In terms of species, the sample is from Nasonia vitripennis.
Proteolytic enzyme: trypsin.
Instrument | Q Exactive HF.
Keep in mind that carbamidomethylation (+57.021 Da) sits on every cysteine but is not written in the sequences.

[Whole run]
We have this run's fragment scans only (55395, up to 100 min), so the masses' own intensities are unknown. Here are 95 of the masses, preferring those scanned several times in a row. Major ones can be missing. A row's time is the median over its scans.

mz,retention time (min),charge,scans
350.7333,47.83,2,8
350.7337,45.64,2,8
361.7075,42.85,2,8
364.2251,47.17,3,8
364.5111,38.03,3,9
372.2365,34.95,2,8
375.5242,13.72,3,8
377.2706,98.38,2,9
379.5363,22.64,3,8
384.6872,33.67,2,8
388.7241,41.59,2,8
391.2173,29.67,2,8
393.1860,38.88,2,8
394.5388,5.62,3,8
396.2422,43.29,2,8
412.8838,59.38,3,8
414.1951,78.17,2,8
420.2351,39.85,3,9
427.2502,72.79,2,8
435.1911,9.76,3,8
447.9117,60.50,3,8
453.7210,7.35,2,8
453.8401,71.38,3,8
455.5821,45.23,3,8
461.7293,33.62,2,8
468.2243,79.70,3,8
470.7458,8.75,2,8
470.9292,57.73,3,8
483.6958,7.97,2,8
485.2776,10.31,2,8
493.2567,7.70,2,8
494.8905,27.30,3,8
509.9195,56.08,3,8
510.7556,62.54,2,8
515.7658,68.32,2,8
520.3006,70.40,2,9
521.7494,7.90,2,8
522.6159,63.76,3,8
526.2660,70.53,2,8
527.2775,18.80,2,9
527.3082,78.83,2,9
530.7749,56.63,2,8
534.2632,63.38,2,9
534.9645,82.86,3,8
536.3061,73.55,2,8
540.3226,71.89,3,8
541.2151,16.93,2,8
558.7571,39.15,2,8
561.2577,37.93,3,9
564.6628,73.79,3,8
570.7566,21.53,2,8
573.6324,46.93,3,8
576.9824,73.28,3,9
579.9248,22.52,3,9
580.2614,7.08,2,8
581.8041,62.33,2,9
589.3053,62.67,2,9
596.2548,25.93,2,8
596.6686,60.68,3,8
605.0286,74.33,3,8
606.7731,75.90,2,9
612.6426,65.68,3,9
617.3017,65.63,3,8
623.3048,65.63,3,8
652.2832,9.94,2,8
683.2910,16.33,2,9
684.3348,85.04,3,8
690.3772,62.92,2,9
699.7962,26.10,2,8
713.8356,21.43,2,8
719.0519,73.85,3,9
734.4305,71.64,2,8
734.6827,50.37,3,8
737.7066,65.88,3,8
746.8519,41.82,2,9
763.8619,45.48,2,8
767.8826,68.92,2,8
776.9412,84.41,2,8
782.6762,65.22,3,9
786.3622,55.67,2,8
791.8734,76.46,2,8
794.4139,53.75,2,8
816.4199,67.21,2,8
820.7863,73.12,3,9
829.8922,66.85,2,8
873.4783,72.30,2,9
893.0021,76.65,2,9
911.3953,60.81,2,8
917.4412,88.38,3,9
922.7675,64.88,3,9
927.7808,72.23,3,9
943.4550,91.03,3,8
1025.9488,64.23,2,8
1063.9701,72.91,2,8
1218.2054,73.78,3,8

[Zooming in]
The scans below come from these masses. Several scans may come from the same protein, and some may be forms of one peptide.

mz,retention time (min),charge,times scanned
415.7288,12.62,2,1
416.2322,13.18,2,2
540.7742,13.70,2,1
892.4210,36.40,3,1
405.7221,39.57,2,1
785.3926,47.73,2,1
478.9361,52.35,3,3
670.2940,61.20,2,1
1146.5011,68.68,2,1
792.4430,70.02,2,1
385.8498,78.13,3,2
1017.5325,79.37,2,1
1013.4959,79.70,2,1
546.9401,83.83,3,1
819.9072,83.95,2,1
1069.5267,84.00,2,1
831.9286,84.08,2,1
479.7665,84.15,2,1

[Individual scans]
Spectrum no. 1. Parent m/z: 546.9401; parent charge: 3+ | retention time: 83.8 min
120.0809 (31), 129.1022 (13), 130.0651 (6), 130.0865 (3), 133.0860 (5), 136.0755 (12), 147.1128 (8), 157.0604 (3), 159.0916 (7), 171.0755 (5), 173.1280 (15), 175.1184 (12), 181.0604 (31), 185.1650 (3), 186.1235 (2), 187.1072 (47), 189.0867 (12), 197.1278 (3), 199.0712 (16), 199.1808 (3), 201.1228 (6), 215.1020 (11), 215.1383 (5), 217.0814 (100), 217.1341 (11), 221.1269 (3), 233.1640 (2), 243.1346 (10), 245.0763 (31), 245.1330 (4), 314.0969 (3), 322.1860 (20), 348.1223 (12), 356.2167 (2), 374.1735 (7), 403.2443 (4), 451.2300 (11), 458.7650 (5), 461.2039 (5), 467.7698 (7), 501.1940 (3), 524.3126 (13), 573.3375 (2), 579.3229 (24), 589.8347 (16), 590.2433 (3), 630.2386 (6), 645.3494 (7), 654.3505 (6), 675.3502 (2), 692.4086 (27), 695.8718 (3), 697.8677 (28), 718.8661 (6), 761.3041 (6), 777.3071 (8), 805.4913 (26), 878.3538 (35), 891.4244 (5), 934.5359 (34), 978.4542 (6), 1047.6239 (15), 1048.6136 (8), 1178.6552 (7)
Likeliest peptide: DESEMLEIIKEFR
Estimated probability: 0.99
Source protein: SCP domain-containing protein (A0A7M7H7A7)
Assigned peaks:
120.0809  imm F
175.1184  y1
215.1383  LE-CO internal
217.0814  a2
217.1341  ML-CO internal
243.1346  LE internal
245.0763  b2
245.1330  ML internal
314.0969  b3-H2O
322.1860  y2
348.1223  SEM internal
356.2167  LEI internal
374.1735  EML internal
403.2443  y6(2+)
451.2300  y3
458.7650  y7-H2O(2+)
461.2039  SEML internal
467.7698  y7(2+)
524.3126  y8(2+)
579.3229  y4
589.8347  y9(2+)
645.3494  y10-H2O(2+)
654.3505  y10(2+)
692.4086  y5
697.8677  y11(2+)
805.4913  y6
934.5359  y7
1047.6239  y8
1178.6552  y9

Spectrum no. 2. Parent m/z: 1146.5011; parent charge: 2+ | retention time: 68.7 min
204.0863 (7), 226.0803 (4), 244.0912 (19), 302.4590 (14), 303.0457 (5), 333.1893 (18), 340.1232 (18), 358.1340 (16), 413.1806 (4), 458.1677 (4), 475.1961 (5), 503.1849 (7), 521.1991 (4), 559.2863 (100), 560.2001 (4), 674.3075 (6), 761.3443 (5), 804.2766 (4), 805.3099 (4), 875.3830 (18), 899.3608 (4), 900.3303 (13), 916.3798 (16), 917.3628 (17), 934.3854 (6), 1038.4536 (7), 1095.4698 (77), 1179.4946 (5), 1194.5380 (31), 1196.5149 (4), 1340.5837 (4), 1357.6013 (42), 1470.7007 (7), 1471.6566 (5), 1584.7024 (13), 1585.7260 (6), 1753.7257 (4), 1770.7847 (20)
Likeliest peptide: ENNYGENLYVGYNSDPEWK at M+1
Estimated probability: 0.99
Source protein: SCP domain-containing protein (A0A7M7H7A7)
Assigned peaks:
226.0803  b2-H2O
244.0912  b2
333.1893  y2
340.1232  b3-H2O
358.1340  b3
413.1806  PEW internal
503.1849  b4-H2O
521.1991  b4
559.2863  y4
560.2001  b5-H2O
674.3075  y5
761.3443  y6
804.2766  b7-NH3
875.3830  y7
916.3798  b8-H2O
917.3628  b8-NH3
934.3854  b8
1038.4536  y8
1095.4698  y9
1179.4946  b10-NH3
1194.5380  y10
1196.5149  b10
1340.5837  y11-NH3
1357.6013  y11
1470.7007  y12
1770.7847  y15

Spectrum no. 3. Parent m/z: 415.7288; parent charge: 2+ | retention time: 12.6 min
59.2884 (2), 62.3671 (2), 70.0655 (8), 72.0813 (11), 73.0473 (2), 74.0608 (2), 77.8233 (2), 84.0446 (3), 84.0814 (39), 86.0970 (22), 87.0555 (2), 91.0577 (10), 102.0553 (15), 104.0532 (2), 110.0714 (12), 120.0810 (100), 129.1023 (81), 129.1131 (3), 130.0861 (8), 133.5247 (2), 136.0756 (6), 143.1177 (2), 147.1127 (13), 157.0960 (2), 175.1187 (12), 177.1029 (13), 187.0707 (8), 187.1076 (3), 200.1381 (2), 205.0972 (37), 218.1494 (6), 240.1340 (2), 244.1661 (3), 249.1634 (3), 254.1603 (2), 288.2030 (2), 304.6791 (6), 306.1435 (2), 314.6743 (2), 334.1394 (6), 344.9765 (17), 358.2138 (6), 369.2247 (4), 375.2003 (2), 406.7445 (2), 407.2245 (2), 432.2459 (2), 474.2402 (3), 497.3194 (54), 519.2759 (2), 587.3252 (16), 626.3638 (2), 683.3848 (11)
Likeliest peptide: FGEPRPK
Estimated probability: 0.99
Source protein: SCP domain-containing protein (A0A7M7H7A7)
Assigned peaks:
70.0655  imm P
84.0446  imm E-H2O
84.0814  imm K-NH3
102.0553  imm E
120.0810  imm F
129.1023  y1-H2O
129.1131  imm R
130.0861  y1-NH3
147.1127  y1
177.1029  a2
187.0707  GE internal
205.0972  b2
244.1661  y2
249.1634  y4(2+)
254.1603  PR internal
304.6791  y5-H2O(2+)
306.1435  a3
334.1394  b3
497.3194  y4
626.3638  y5
683.3848  y6

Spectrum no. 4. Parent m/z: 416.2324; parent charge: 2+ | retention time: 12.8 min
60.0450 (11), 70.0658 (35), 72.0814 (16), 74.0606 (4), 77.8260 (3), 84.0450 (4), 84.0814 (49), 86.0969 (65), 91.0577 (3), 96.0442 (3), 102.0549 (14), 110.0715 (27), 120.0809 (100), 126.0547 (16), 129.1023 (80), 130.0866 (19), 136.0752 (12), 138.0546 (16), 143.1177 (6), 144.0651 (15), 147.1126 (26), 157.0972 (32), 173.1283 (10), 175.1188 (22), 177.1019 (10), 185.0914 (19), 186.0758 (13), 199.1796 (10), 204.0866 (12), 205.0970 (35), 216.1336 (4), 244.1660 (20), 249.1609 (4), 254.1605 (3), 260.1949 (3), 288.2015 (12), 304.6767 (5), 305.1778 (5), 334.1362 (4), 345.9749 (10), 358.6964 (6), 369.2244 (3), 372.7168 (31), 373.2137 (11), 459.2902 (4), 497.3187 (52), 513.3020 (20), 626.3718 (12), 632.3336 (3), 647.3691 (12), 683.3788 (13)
Likeliest peptide: FGEPRPK at M+1
Estimated probability: 0.95
Source protein: SCP domain-containing protein (A0A7M7H7A7)
Assigned peaks:
70.0658  imm P
84.0450  imm E-H2O
84.0814  imm K-NH3
102.0549  imm E
120.0809  imm F
129.1023  y1-H2O
130.0866  y1-NH3
147.1126  y1
177.1019  a2
205.0970  b2
244.1660  y2
249.1609  y4(2+)
304.6767  y5-H2O(2+)
305.1778  y5-H2O(2+)+i
334.1362  b3
497.3187  y4
626.3718  y5
683.3788  y6

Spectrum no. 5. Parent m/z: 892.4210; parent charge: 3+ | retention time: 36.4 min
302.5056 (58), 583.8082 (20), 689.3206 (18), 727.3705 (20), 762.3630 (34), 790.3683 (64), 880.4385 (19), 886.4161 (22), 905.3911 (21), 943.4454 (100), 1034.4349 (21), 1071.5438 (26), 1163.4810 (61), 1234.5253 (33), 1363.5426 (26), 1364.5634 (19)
Likeliest peptide: ARQEIESEKLQEAEEDTGNDVER
Estimated probability: 0.90
Source protein: SCP domain-containing protein (A0A7M7H7A7)
Assigned peaks:
583.8082  b10-H2O(2+)
689.3206  y6
727.3705  b6
790.3683  y7
886.4161  prec-H2O(3+)
905.3911  y8
943.4454  b8
1034.4349  y9
1071.5438  b9
1163.4810  y10
1234.5253  y11
1363.5426  y12

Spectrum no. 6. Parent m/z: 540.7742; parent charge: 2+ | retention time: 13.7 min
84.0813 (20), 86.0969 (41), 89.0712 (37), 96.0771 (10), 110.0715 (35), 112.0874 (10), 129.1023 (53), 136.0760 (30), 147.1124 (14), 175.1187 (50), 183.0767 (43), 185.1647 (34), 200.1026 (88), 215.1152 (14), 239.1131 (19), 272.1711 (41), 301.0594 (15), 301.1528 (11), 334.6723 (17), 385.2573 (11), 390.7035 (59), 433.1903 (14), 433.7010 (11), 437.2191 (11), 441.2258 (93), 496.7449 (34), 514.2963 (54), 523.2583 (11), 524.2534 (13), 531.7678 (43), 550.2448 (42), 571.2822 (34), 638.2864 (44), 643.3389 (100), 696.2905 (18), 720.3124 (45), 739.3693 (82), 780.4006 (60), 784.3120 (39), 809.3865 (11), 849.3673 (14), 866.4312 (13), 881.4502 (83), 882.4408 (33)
Likeliest peptide: AQTHEEIPR
Estimated probability: 0.99
Source protein: SCP domain-containing protein (A0A7M7H7A7)
Assigned peaks:
86.0969  imm L/I
110.0715  imm H
112.0874  imm R-NH3
175.1187  y1
183.0767  b2-NH3
200.1026  b2
239.1131  TH internal
272.1711  y2
301.1528  b3
385.2573  y3
390.7035  y6(2+)
441.2258  y7(2+)
496.7449  y8-NH3(2+)
514.2963  y4
531.7678  prec-H2O(2+)
643.3389  y5
696.2905  b6
780.4006  y6
809.3865  b7
881.4502  y7
Looks chimeric with: VGREEPAVSM(ox)DSSGGK [z=3] - y1 147.1124, y6 550.2448, b5 571.2822, b7 739.3693, y8 784.3120

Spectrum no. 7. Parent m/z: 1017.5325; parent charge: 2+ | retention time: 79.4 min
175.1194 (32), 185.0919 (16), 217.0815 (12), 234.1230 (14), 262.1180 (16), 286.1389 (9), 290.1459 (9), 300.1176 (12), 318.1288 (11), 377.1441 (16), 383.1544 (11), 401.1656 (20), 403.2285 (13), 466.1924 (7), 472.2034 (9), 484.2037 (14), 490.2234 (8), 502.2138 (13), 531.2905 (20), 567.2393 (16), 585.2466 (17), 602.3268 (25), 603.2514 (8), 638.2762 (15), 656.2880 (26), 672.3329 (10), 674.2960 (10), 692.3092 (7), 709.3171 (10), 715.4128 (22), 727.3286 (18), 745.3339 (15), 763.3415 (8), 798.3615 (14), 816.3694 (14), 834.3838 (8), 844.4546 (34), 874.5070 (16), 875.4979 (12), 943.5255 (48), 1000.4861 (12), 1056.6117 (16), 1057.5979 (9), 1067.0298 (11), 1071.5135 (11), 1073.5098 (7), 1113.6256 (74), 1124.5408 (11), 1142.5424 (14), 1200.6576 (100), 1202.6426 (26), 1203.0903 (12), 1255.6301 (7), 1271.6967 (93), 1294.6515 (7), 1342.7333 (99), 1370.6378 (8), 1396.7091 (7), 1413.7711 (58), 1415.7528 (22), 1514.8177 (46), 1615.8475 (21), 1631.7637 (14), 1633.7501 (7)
Likeliest peptide: SETTTTAAASGIVELAQLDR
Estimated probability: 0.90
Source protein: SCP domain-containing protein (A0A7M7H7A7)
Assigned peaks:
175.1194  y1
217.0815  b2
290.1459  y2
300.1176  b3-H2O
318.1288  b3
401.1656  b4-H2O
403.2285  y3
502.2138  b5-H2O
531.2905  y4
602.3268  y5
674.2960  b7-H2O
692.3092  b7
715.4128  y6
745.3339  b8-H2O
763.3415  b8
816.3694  b9-H2O
834.3838  b9
844.4546  y7
943.5255  y8
1056.6117  y9
1073.5098  b12-H2O
1113.6256  y10
1200.6576  y11
1271.6967  y12
1342.7333  y13
1413.7711  y14
1514.8177  y15
1615.8475  y16

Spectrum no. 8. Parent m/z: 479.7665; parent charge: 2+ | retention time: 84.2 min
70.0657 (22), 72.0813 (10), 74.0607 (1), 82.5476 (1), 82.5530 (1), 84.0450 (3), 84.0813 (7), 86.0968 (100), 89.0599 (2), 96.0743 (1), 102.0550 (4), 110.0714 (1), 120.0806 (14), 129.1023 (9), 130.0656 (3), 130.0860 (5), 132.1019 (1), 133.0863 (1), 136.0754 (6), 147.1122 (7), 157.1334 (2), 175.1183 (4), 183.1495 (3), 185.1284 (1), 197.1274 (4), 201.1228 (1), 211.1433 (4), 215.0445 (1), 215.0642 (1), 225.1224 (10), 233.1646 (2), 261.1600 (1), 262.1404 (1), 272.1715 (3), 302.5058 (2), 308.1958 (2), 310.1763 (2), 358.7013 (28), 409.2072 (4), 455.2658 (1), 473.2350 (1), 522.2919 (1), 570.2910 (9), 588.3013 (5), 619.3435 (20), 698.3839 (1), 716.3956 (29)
Likeliest peptide: (ac)-SLPPLFDK
Estimated probability: 0.99
Source protein: Uncharacterized protein (A0A7M7QCV5)
Assigned peaks:
70.0657  imm P
84.0813  imm K-NH3
86.0968  imm L/I
102.0550  a1
120.0806  imm F
129.1023  y1-H2O
130.0860  y1-NH3
147.1122  y1
183.1495  LP-CO internal
211.1433  LP internal
225.1224  b2-H2O
233.1646  LF-CO internal
261.1600  LF internal
262.1404  y2
308.1958  LPP internal
310.1763  y5(2+)
358.7013  y6(2+)
409.2072  y3
455.2658  PPLF internal
473.2350  PLFD internal
522.2919  y4
570.2910  PPLFD internal
619.3435  y5
698.3839  y6-H2O
716.3956  y6

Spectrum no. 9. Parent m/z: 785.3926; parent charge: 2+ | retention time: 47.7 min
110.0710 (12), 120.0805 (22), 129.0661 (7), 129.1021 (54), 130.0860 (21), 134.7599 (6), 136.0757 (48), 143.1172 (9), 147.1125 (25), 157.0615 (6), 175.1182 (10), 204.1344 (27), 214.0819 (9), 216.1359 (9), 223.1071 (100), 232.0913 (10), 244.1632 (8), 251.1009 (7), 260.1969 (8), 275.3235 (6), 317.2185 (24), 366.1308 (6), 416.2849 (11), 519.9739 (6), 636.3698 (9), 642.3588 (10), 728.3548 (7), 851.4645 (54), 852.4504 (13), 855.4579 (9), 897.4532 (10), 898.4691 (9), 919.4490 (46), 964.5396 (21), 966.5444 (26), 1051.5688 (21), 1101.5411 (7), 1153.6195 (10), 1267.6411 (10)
Likeliest peptide: SSGADTSISQGYVLGK
Estimated probability: 0.99
Source protein: DnaJ homolog subfamily C member 21 (A0A7M7M2A6)
Assigned peaks:
129.0661  GA internal
129.1021  y1-H2O
130.0860  y1-NH3
136.0757  imm Y
147.1125  y1
157.0615  b2-H2O
204.1344  y2
214.0819  b3-H2O
232.0913  b3
317.2185  y3
416.2849  y4
636.3698  y6
851.4645  y8
964.5396  y9
1051.5688  y10
1267.6411  y12

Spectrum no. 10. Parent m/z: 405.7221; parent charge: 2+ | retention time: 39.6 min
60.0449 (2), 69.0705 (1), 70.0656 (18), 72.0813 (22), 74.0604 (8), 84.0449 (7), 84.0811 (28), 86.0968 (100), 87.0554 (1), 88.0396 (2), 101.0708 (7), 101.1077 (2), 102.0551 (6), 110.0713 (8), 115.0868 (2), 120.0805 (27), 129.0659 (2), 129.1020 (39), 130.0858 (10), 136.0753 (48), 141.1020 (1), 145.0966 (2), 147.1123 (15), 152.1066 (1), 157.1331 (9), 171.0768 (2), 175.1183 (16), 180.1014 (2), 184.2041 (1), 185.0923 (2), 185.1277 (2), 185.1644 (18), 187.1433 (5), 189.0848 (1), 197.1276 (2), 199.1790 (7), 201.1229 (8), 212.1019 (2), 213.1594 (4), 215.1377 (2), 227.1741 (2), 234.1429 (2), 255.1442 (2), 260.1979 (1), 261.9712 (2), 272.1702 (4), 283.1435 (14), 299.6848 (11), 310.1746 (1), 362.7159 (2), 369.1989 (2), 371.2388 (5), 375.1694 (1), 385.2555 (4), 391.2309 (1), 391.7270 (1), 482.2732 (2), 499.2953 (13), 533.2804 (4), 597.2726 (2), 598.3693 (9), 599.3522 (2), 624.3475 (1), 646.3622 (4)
Likeliest peptide: unidentified

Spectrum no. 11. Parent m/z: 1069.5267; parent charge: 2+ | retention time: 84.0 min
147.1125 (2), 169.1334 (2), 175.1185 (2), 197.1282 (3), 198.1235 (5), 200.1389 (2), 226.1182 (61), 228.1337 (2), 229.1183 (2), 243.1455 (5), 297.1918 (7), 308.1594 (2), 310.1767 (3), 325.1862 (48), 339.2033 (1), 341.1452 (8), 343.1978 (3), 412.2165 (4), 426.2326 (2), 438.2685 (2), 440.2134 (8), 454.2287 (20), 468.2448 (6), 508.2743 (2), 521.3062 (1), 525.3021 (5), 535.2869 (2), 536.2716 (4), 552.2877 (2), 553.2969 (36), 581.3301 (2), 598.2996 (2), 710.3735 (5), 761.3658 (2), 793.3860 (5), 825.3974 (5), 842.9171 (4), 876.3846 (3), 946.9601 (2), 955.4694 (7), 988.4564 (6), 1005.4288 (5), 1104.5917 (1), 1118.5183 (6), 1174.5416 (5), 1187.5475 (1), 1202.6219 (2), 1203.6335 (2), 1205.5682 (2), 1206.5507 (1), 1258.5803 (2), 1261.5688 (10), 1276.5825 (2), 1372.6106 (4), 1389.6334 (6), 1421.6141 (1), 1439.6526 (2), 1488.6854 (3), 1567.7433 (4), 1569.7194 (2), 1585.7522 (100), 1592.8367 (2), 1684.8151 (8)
Likeliest peptide: LDPQVPVQSWYDEISAYK
Estimated probability: 0.99
Source protein: SCP domain-containing protein (A0A7M7H7A7)
Assigned peaks:
147.1125  y1
169.1334  VP-CO internal
197.1282  VP internal
198.1235  PQ-CO internal
200.1389  QV-CO internal
226.1182  PQ internal
228.1337  QV internal
229.1183  b2
308.1594  b3-H2O
310.1767  y2
325.1862  PQV internal
341.1452  DPQ internal
412.2165  PVQS internal
426.2326  a4
440.2134  DPQV internal
454.2287  b4
468.2448  y4
521.3062  PQVPV internal
525.3021  a5
535.2869  b5-H2O
536.2716  b5-NH3
553.2969  b5
581.3301  y5
598.2996  PVQSW internal
710.3735  y6
761.3658  PVQSWY internal
793.3860  y13(2+)
825.3974  y7
842.9171  y14(2+)
946.9601  y16-NH3(2+)
955.4694  y16(2+)
988.4564  y8
1174.5416  y9
1261.5688  y10
1372.6106  y11-NH3
1389.6334  y11
1488.6854  y12
1567.7433  y13-H2O
1585.7522  y13
1684.8151  y14

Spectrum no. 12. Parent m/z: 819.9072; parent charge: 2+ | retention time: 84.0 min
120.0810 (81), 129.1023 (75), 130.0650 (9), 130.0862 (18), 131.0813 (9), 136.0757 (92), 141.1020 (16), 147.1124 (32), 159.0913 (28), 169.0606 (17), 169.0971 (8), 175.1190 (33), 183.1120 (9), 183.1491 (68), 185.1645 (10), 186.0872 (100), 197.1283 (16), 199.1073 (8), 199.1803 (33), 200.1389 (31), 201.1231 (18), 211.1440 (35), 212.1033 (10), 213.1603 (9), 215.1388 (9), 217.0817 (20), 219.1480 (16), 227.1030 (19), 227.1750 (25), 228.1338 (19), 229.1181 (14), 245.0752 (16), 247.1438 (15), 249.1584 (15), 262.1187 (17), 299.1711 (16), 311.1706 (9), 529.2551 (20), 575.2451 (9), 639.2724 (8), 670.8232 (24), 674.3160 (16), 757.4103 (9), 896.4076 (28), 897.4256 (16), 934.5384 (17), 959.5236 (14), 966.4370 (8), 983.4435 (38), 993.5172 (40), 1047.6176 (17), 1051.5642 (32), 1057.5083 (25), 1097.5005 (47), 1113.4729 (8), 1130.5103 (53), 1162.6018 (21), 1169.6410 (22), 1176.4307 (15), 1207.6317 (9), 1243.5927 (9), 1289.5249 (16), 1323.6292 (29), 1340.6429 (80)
Same neutral mass as scan 1, at another charge and at about the same time. Recurring here: that scan's b2, y1, y7 and y8.
Likeliest peptide: DESEMLEIIKEFR
Estimated probability: 0.90
Source protein: SCP domain-containing protein (A0A7M7H7A7)
Assigned peaks:
120.0810  imm F
175.1190  y1
217.0817  a2
245.0752  b2
934.5384  y7
1047.6176  y8

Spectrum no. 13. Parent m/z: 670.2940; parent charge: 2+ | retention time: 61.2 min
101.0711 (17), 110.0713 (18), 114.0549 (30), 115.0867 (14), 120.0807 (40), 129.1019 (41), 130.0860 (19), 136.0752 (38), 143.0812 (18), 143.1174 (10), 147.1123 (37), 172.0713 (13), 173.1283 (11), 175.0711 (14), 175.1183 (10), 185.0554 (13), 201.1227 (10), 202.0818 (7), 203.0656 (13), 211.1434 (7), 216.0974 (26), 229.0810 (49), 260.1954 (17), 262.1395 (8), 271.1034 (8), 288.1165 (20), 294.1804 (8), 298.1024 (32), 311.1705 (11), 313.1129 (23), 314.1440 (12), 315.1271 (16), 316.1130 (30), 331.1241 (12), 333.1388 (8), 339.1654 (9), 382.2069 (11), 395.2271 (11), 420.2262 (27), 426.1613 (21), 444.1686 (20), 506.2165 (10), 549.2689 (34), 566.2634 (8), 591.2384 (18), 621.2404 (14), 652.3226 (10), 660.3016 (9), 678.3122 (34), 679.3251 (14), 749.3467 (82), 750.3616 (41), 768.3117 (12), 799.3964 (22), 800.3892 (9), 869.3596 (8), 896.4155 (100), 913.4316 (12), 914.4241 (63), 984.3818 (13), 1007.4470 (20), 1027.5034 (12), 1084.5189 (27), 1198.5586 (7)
Likeliest peptide: (ac)-ADSQFAEECLK
Estimated probability: 0.99
Source protein: SCP domain-containing protein (A0A7M7H7A7)
Assigned peaks:
101.0711  imm Q
114.0549  b1
120.0807  imm F
129.1019  y1-H2O
130.0860  y1-NH3
147.1123  y1
175.0711  DS-CO internal
185.0554  DS-H2O internal
203.0656  DS internal
216.0974  SQ internal
229.0810  b2
260.1954  y2
288.1165  a3
298.1024  b3-H2O
313.1129  DSQ-H2O internal
316.1130  b3
331.1241  DSQ internal
420.2262  y3
426.1613  b4-H2O
444.1686  b4
549.2689  y4
591.2384  b5
660.3016  y5-H2O
678.3122  y5
749.3467  y6
896.4155  y7
1007.4470  y8-NH3
Looks chimeric with: AANGLDFEQTFK [z=2] - b2 143.0812, y2 294.1804, b4 314.1440, y3 395.2271, y6 799.3964, y7 914.4241, y8 1027.5034

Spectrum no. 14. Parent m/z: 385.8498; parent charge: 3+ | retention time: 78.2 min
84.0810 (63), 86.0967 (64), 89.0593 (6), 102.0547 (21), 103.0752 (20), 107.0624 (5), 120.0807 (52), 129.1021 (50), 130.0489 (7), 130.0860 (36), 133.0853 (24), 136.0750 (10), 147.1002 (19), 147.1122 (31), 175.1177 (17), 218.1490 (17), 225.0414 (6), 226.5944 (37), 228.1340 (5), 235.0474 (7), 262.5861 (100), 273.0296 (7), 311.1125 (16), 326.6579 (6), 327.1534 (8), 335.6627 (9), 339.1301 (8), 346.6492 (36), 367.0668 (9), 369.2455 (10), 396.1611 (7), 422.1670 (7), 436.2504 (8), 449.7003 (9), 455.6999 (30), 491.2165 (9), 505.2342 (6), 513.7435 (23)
Likeliest peptide: no reliable match

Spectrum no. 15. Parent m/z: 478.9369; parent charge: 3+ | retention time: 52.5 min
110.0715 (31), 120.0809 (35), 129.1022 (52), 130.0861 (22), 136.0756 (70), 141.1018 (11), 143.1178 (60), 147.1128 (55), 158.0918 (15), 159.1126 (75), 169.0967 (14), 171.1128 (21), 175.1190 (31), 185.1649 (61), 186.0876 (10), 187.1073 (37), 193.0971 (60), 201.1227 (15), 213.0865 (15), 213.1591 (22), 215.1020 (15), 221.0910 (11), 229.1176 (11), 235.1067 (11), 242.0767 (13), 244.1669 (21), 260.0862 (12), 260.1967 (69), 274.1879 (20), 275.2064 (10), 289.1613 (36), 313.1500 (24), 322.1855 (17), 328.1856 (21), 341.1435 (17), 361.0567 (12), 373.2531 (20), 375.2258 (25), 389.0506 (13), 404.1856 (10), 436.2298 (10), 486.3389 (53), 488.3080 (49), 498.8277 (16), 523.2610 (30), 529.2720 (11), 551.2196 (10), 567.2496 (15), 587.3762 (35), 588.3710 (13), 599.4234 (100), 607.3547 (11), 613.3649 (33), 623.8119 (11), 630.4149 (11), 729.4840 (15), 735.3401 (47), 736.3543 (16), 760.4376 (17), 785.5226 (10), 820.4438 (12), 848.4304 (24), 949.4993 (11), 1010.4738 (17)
Likeliest peptide: ALHNSPDLVIDIK
Estimated probability: 0.99
Source protein: SCP domain-containing protein (A0A7M7H7A7)
Assigned peaks:
110.0715  imm H
129.1022  y1-H2O
130.0861  y1-NH3
147.1128  y1
260.1967  y2
322.1855  b3
328.1856  DLV internal
375.2258  y3
436.2298  b4
488.3080  y4
523.2610  b5
587.3762  y5
735.3401  b7
848.4304  b8

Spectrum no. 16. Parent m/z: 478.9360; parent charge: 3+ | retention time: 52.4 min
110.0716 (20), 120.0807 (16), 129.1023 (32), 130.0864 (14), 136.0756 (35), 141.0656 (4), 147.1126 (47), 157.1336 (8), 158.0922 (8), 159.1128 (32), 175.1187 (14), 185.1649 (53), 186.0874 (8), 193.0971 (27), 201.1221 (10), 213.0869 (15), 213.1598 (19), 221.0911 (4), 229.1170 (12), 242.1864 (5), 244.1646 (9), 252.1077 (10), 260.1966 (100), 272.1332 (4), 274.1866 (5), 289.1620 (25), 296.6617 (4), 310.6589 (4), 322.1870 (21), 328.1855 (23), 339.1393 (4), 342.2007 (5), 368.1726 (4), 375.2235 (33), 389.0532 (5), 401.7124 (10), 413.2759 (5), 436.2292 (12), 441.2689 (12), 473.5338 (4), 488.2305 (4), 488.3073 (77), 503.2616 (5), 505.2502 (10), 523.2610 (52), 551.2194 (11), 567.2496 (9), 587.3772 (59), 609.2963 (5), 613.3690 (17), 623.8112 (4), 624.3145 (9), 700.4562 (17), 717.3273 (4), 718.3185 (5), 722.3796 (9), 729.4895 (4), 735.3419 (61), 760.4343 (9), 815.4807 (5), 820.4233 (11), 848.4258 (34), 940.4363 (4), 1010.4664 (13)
Same precursor as scan 15 and at about the same time. Shared peaks include scan 15's b5, b7, b8, y1, y2, y3, y4 and y5.
Likeliest peptide: ALHNSPDLVIDIK
Estimated probability: 0.99
Source protein: SCP domain-containing protein (A0A7M7H7A7)
Assigned peaks:
110.0716  imm H
129.1023  y1-H2O
130.0864  y1-NH3
147.1126  y1
157.1336  a2
185.1649  LV-CO internal
201.1221  DL-CO internal
213.0869  PD internal
213.1598  LV internal
229.1170  DL internal
242.1864  y2-H2O
252.1077  HN internal
260.1966  y2
310.6589  b6(2+)
322.1870  b3
328.1855  DLV internal
339.1393  HNS internal
342.2007  IDI internal
368.1726  b7(2+)
375.2235  y3
436.2292  b4
441.2689  DLVI internal
488.3073  y4
505.2502  b5-H2O
523.2610  b5
587.3772  y5
700.4562  y6
717.3273  b7-H2O
718.3185  b7-NH3
735.3419  b7
815.4807  y7
848.4258  b8

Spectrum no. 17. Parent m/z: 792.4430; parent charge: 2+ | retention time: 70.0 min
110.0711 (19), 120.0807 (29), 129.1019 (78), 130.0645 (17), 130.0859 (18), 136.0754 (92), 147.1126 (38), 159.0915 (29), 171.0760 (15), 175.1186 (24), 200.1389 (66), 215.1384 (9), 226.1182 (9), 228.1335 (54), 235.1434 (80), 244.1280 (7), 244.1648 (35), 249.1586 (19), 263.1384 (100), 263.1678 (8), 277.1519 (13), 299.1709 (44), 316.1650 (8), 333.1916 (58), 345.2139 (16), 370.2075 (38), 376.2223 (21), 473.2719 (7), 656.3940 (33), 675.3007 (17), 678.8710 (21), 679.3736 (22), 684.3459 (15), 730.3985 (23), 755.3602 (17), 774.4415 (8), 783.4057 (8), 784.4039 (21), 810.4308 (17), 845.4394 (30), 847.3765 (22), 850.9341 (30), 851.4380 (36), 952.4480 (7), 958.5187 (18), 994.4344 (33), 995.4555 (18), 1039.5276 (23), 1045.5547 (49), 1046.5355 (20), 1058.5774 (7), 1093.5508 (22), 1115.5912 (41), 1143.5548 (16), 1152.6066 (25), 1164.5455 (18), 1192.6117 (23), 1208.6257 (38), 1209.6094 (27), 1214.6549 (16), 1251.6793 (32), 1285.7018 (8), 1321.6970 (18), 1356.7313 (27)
Likeliest peptide: NIAAVGHFTQLVWK
Estimated probability: 0.90
Source protein: SCP domain-containing protein (A0A7M7H7A7)
Assigned peaks:
110.0711  imm H
120.0807  imm F
129.1019  y1-H2O
130.0859  y1-NH3
147.1126  y1
159.0915  imm W
200.1389  a2
228.1335  b2
299.1709  b3
316.1650  y2-NH3
333.1916  y2
370.2075  b4
678.8710  y12(2+)
679.3736  y12(2+)+i
774.4415  y6
810.4308  b8
1039.5276  b10
1058.5774  y8
1115.5912  y9
1152.6066  b11
1214.6549  y10
1251.6793  b12
1285.7018  y11
1356.7313  y12
Looks chimeric with: VYIYSLDGTNLTPK [z=2] - y2 244.1648, b2 263.1384, y3 345.2139, b3 376.2223, y9 958.5187, y10 1045.5547, y12 1321.6970

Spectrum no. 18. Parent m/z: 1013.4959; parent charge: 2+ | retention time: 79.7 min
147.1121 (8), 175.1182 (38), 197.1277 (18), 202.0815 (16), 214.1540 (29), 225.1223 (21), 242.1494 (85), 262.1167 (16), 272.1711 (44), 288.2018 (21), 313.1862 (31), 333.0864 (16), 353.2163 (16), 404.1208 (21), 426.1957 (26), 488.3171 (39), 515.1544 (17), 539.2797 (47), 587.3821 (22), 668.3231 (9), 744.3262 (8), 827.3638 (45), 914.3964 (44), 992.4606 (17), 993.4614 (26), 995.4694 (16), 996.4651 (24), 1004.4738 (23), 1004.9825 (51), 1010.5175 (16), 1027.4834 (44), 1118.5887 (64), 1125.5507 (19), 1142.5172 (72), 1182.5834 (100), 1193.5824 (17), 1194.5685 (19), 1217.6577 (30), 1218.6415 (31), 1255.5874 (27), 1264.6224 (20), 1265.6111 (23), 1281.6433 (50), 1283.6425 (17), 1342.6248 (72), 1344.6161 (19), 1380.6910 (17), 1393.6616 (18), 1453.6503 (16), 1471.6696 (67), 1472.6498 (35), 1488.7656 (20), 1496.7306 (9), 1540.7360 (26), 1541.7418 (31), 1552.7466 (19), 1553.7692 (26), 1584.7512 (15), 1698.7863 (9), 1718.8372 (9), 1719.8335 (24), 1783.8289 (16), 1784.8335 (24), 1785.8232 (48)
Likeliest peptide: not identified
A peptide near this m/z would explain some peaks: LQACGDVVGDM(ox)FEVSIIR [z=2] - y1 175.1182, b2 242.1494, y2 288.2018, b3 313.1862, y4 488.3171, y10 1182.5834, y11 1281.6433, y16 1783.8289

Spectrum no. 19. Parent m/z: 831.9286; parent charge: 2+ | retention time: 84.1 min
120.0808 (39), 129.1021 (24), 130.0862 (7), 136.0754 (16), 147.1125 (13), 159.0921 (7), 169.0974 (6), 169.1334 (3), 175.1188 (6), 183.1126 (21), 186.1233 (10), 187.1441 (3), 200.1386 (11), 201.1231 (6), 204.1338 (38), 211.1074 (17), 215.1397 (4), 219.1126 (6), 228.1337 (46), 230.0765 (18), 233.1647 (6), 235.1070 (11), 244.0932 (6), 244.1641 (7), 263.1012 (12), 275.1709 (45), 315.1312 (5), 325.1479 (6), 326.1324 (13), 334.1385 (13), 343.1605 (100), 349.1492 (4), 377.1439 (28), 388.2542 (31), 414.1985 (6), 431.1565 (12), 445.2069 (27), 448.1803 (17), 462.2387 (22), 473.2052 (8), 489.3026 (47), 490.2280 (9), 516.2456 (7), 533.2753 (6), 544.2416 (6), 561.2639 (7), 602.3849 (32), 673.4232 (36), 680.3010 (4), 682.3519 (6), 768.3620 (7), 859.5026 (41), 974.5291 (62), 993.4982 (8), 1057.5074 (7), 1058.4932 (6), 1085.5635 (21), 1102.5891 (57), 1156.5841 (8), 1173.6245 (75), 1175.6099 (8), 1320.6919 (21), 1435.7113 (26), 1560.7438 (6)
Likeliest peptide: LNDFAQDWALTLAGK
Estimated probability: 0.99
Source protein: SCP domain-containing protein (A0A7M7H7A7)
Assigned peaks:
120.0808  imm F
129.1021  y1-H2O
130.0862  y1-NH3
147.1125  y1
159.0921  imm W
186.1233  y2-H2O
187.1441  LT-CO internal
200.1386  a2
204.1338  y2
211.1074  b2-NH3
215.1397  LT internal
219.1126  FA internal
228.1337  b2
230.0765  ND internal
235.1070  DF-CO internal
244.0932  QD internal
263.1012  DF internal
275.1709  y3
315.1312  AQD internal
325.1479  b3-H2O
326.1324  b3-NH3
334.1385  DFA internal
343.1605  b3
377.1439  NDF internal
388.2542  y4
448.1803  NDFA internal
473.2052  b4-NH3
489.3026  y5
490.2280  b4
544.2416  b5-NH3
561.2639  b5
602.3849  y6
673.4232  y7
859.5026  y8
974.5291  y9
1085.5635  y10-NH3
1102.5891  y10
1173.6245  y11
1320.6919  y12
1435.7113  y13

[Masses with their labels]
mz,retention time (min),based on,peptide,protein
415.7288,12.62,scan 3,FGEPRPK,SCP domain-containing protein (A0A7M7H7A7)
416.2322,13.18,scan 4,FGEPRPK at M+1,SCP domain-containing protein (A0A7M7H7A7)
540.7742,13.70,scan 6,AQTHEEIPR,SCP domain-containing protein (A0A7M7H7A7)
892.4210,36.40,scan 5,ARQEIESEKLQEAEEDTGNDVER,SCP domain-containing protein (A0A7M7H7A7)
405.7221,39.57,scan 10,unassigned,-
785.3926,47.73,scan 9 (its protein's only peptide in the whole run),SSGADTSISQGYVLGK,DnaJ homolog subfamily C member 21 (A0A7M7M2A6) (rests on one peptide)
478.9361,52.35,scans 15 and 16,ALHNSPDLVIDIK,SCP domain-containing protein (A0A7M7H7A7)
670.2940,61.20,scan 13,(ac)-ADSQFAEECLK,SCP domain-containing protein (A0A7M7H7A7)
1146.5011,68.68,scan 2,ENNYGENLYVGYNSDPEWK at M+1,SCP domain-containing protein (A0A7M7H7A7)
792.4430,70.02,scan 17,NIAAVGHFTQLVWK,SCP domain-containing protein (A0A7M7H7A7)
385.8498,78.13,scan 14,unassigned,-
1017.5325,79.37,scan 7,SETTTTAAASGIVELAQLDR,SCP domain-containing protein (A0A7M7H7A7)
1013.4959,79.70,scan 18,unassigned,-
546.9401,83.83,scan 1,DESEMLEIIKEFR,SCP domain-containing protein (A0A7M7H7A7)
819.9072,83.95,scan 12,DESEMLEIIKEFR,SCP domain-containing protein (A0A7M7H7A7)
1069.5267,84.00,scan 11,LDPQVPVQSWYDEISAYK,SCP domain-containing protein (A0A7M7H7A7)
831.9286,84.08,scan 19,LNDFAQDWALTLAGK,SCP domain-containing protein (A0A7M7H7A7)
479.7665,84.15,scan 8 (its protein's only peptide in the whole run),(ac)-SLPPLFDK,Uncharacterized protein (A0A7M7QCV5) (rests on one peptide)

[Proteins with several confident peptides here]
- Scans 1, 2, 3, 4, 5, 6, 7, 11, 12, 13, 15, 16, 17 and 19: 11 peptides of SCP domain-containing protein (A0A7M7H7A7). These scans cover residues 2-12, 19-46, 54-111, 163-182, 227-249, 361-373 and 405-413 of its 472 residues.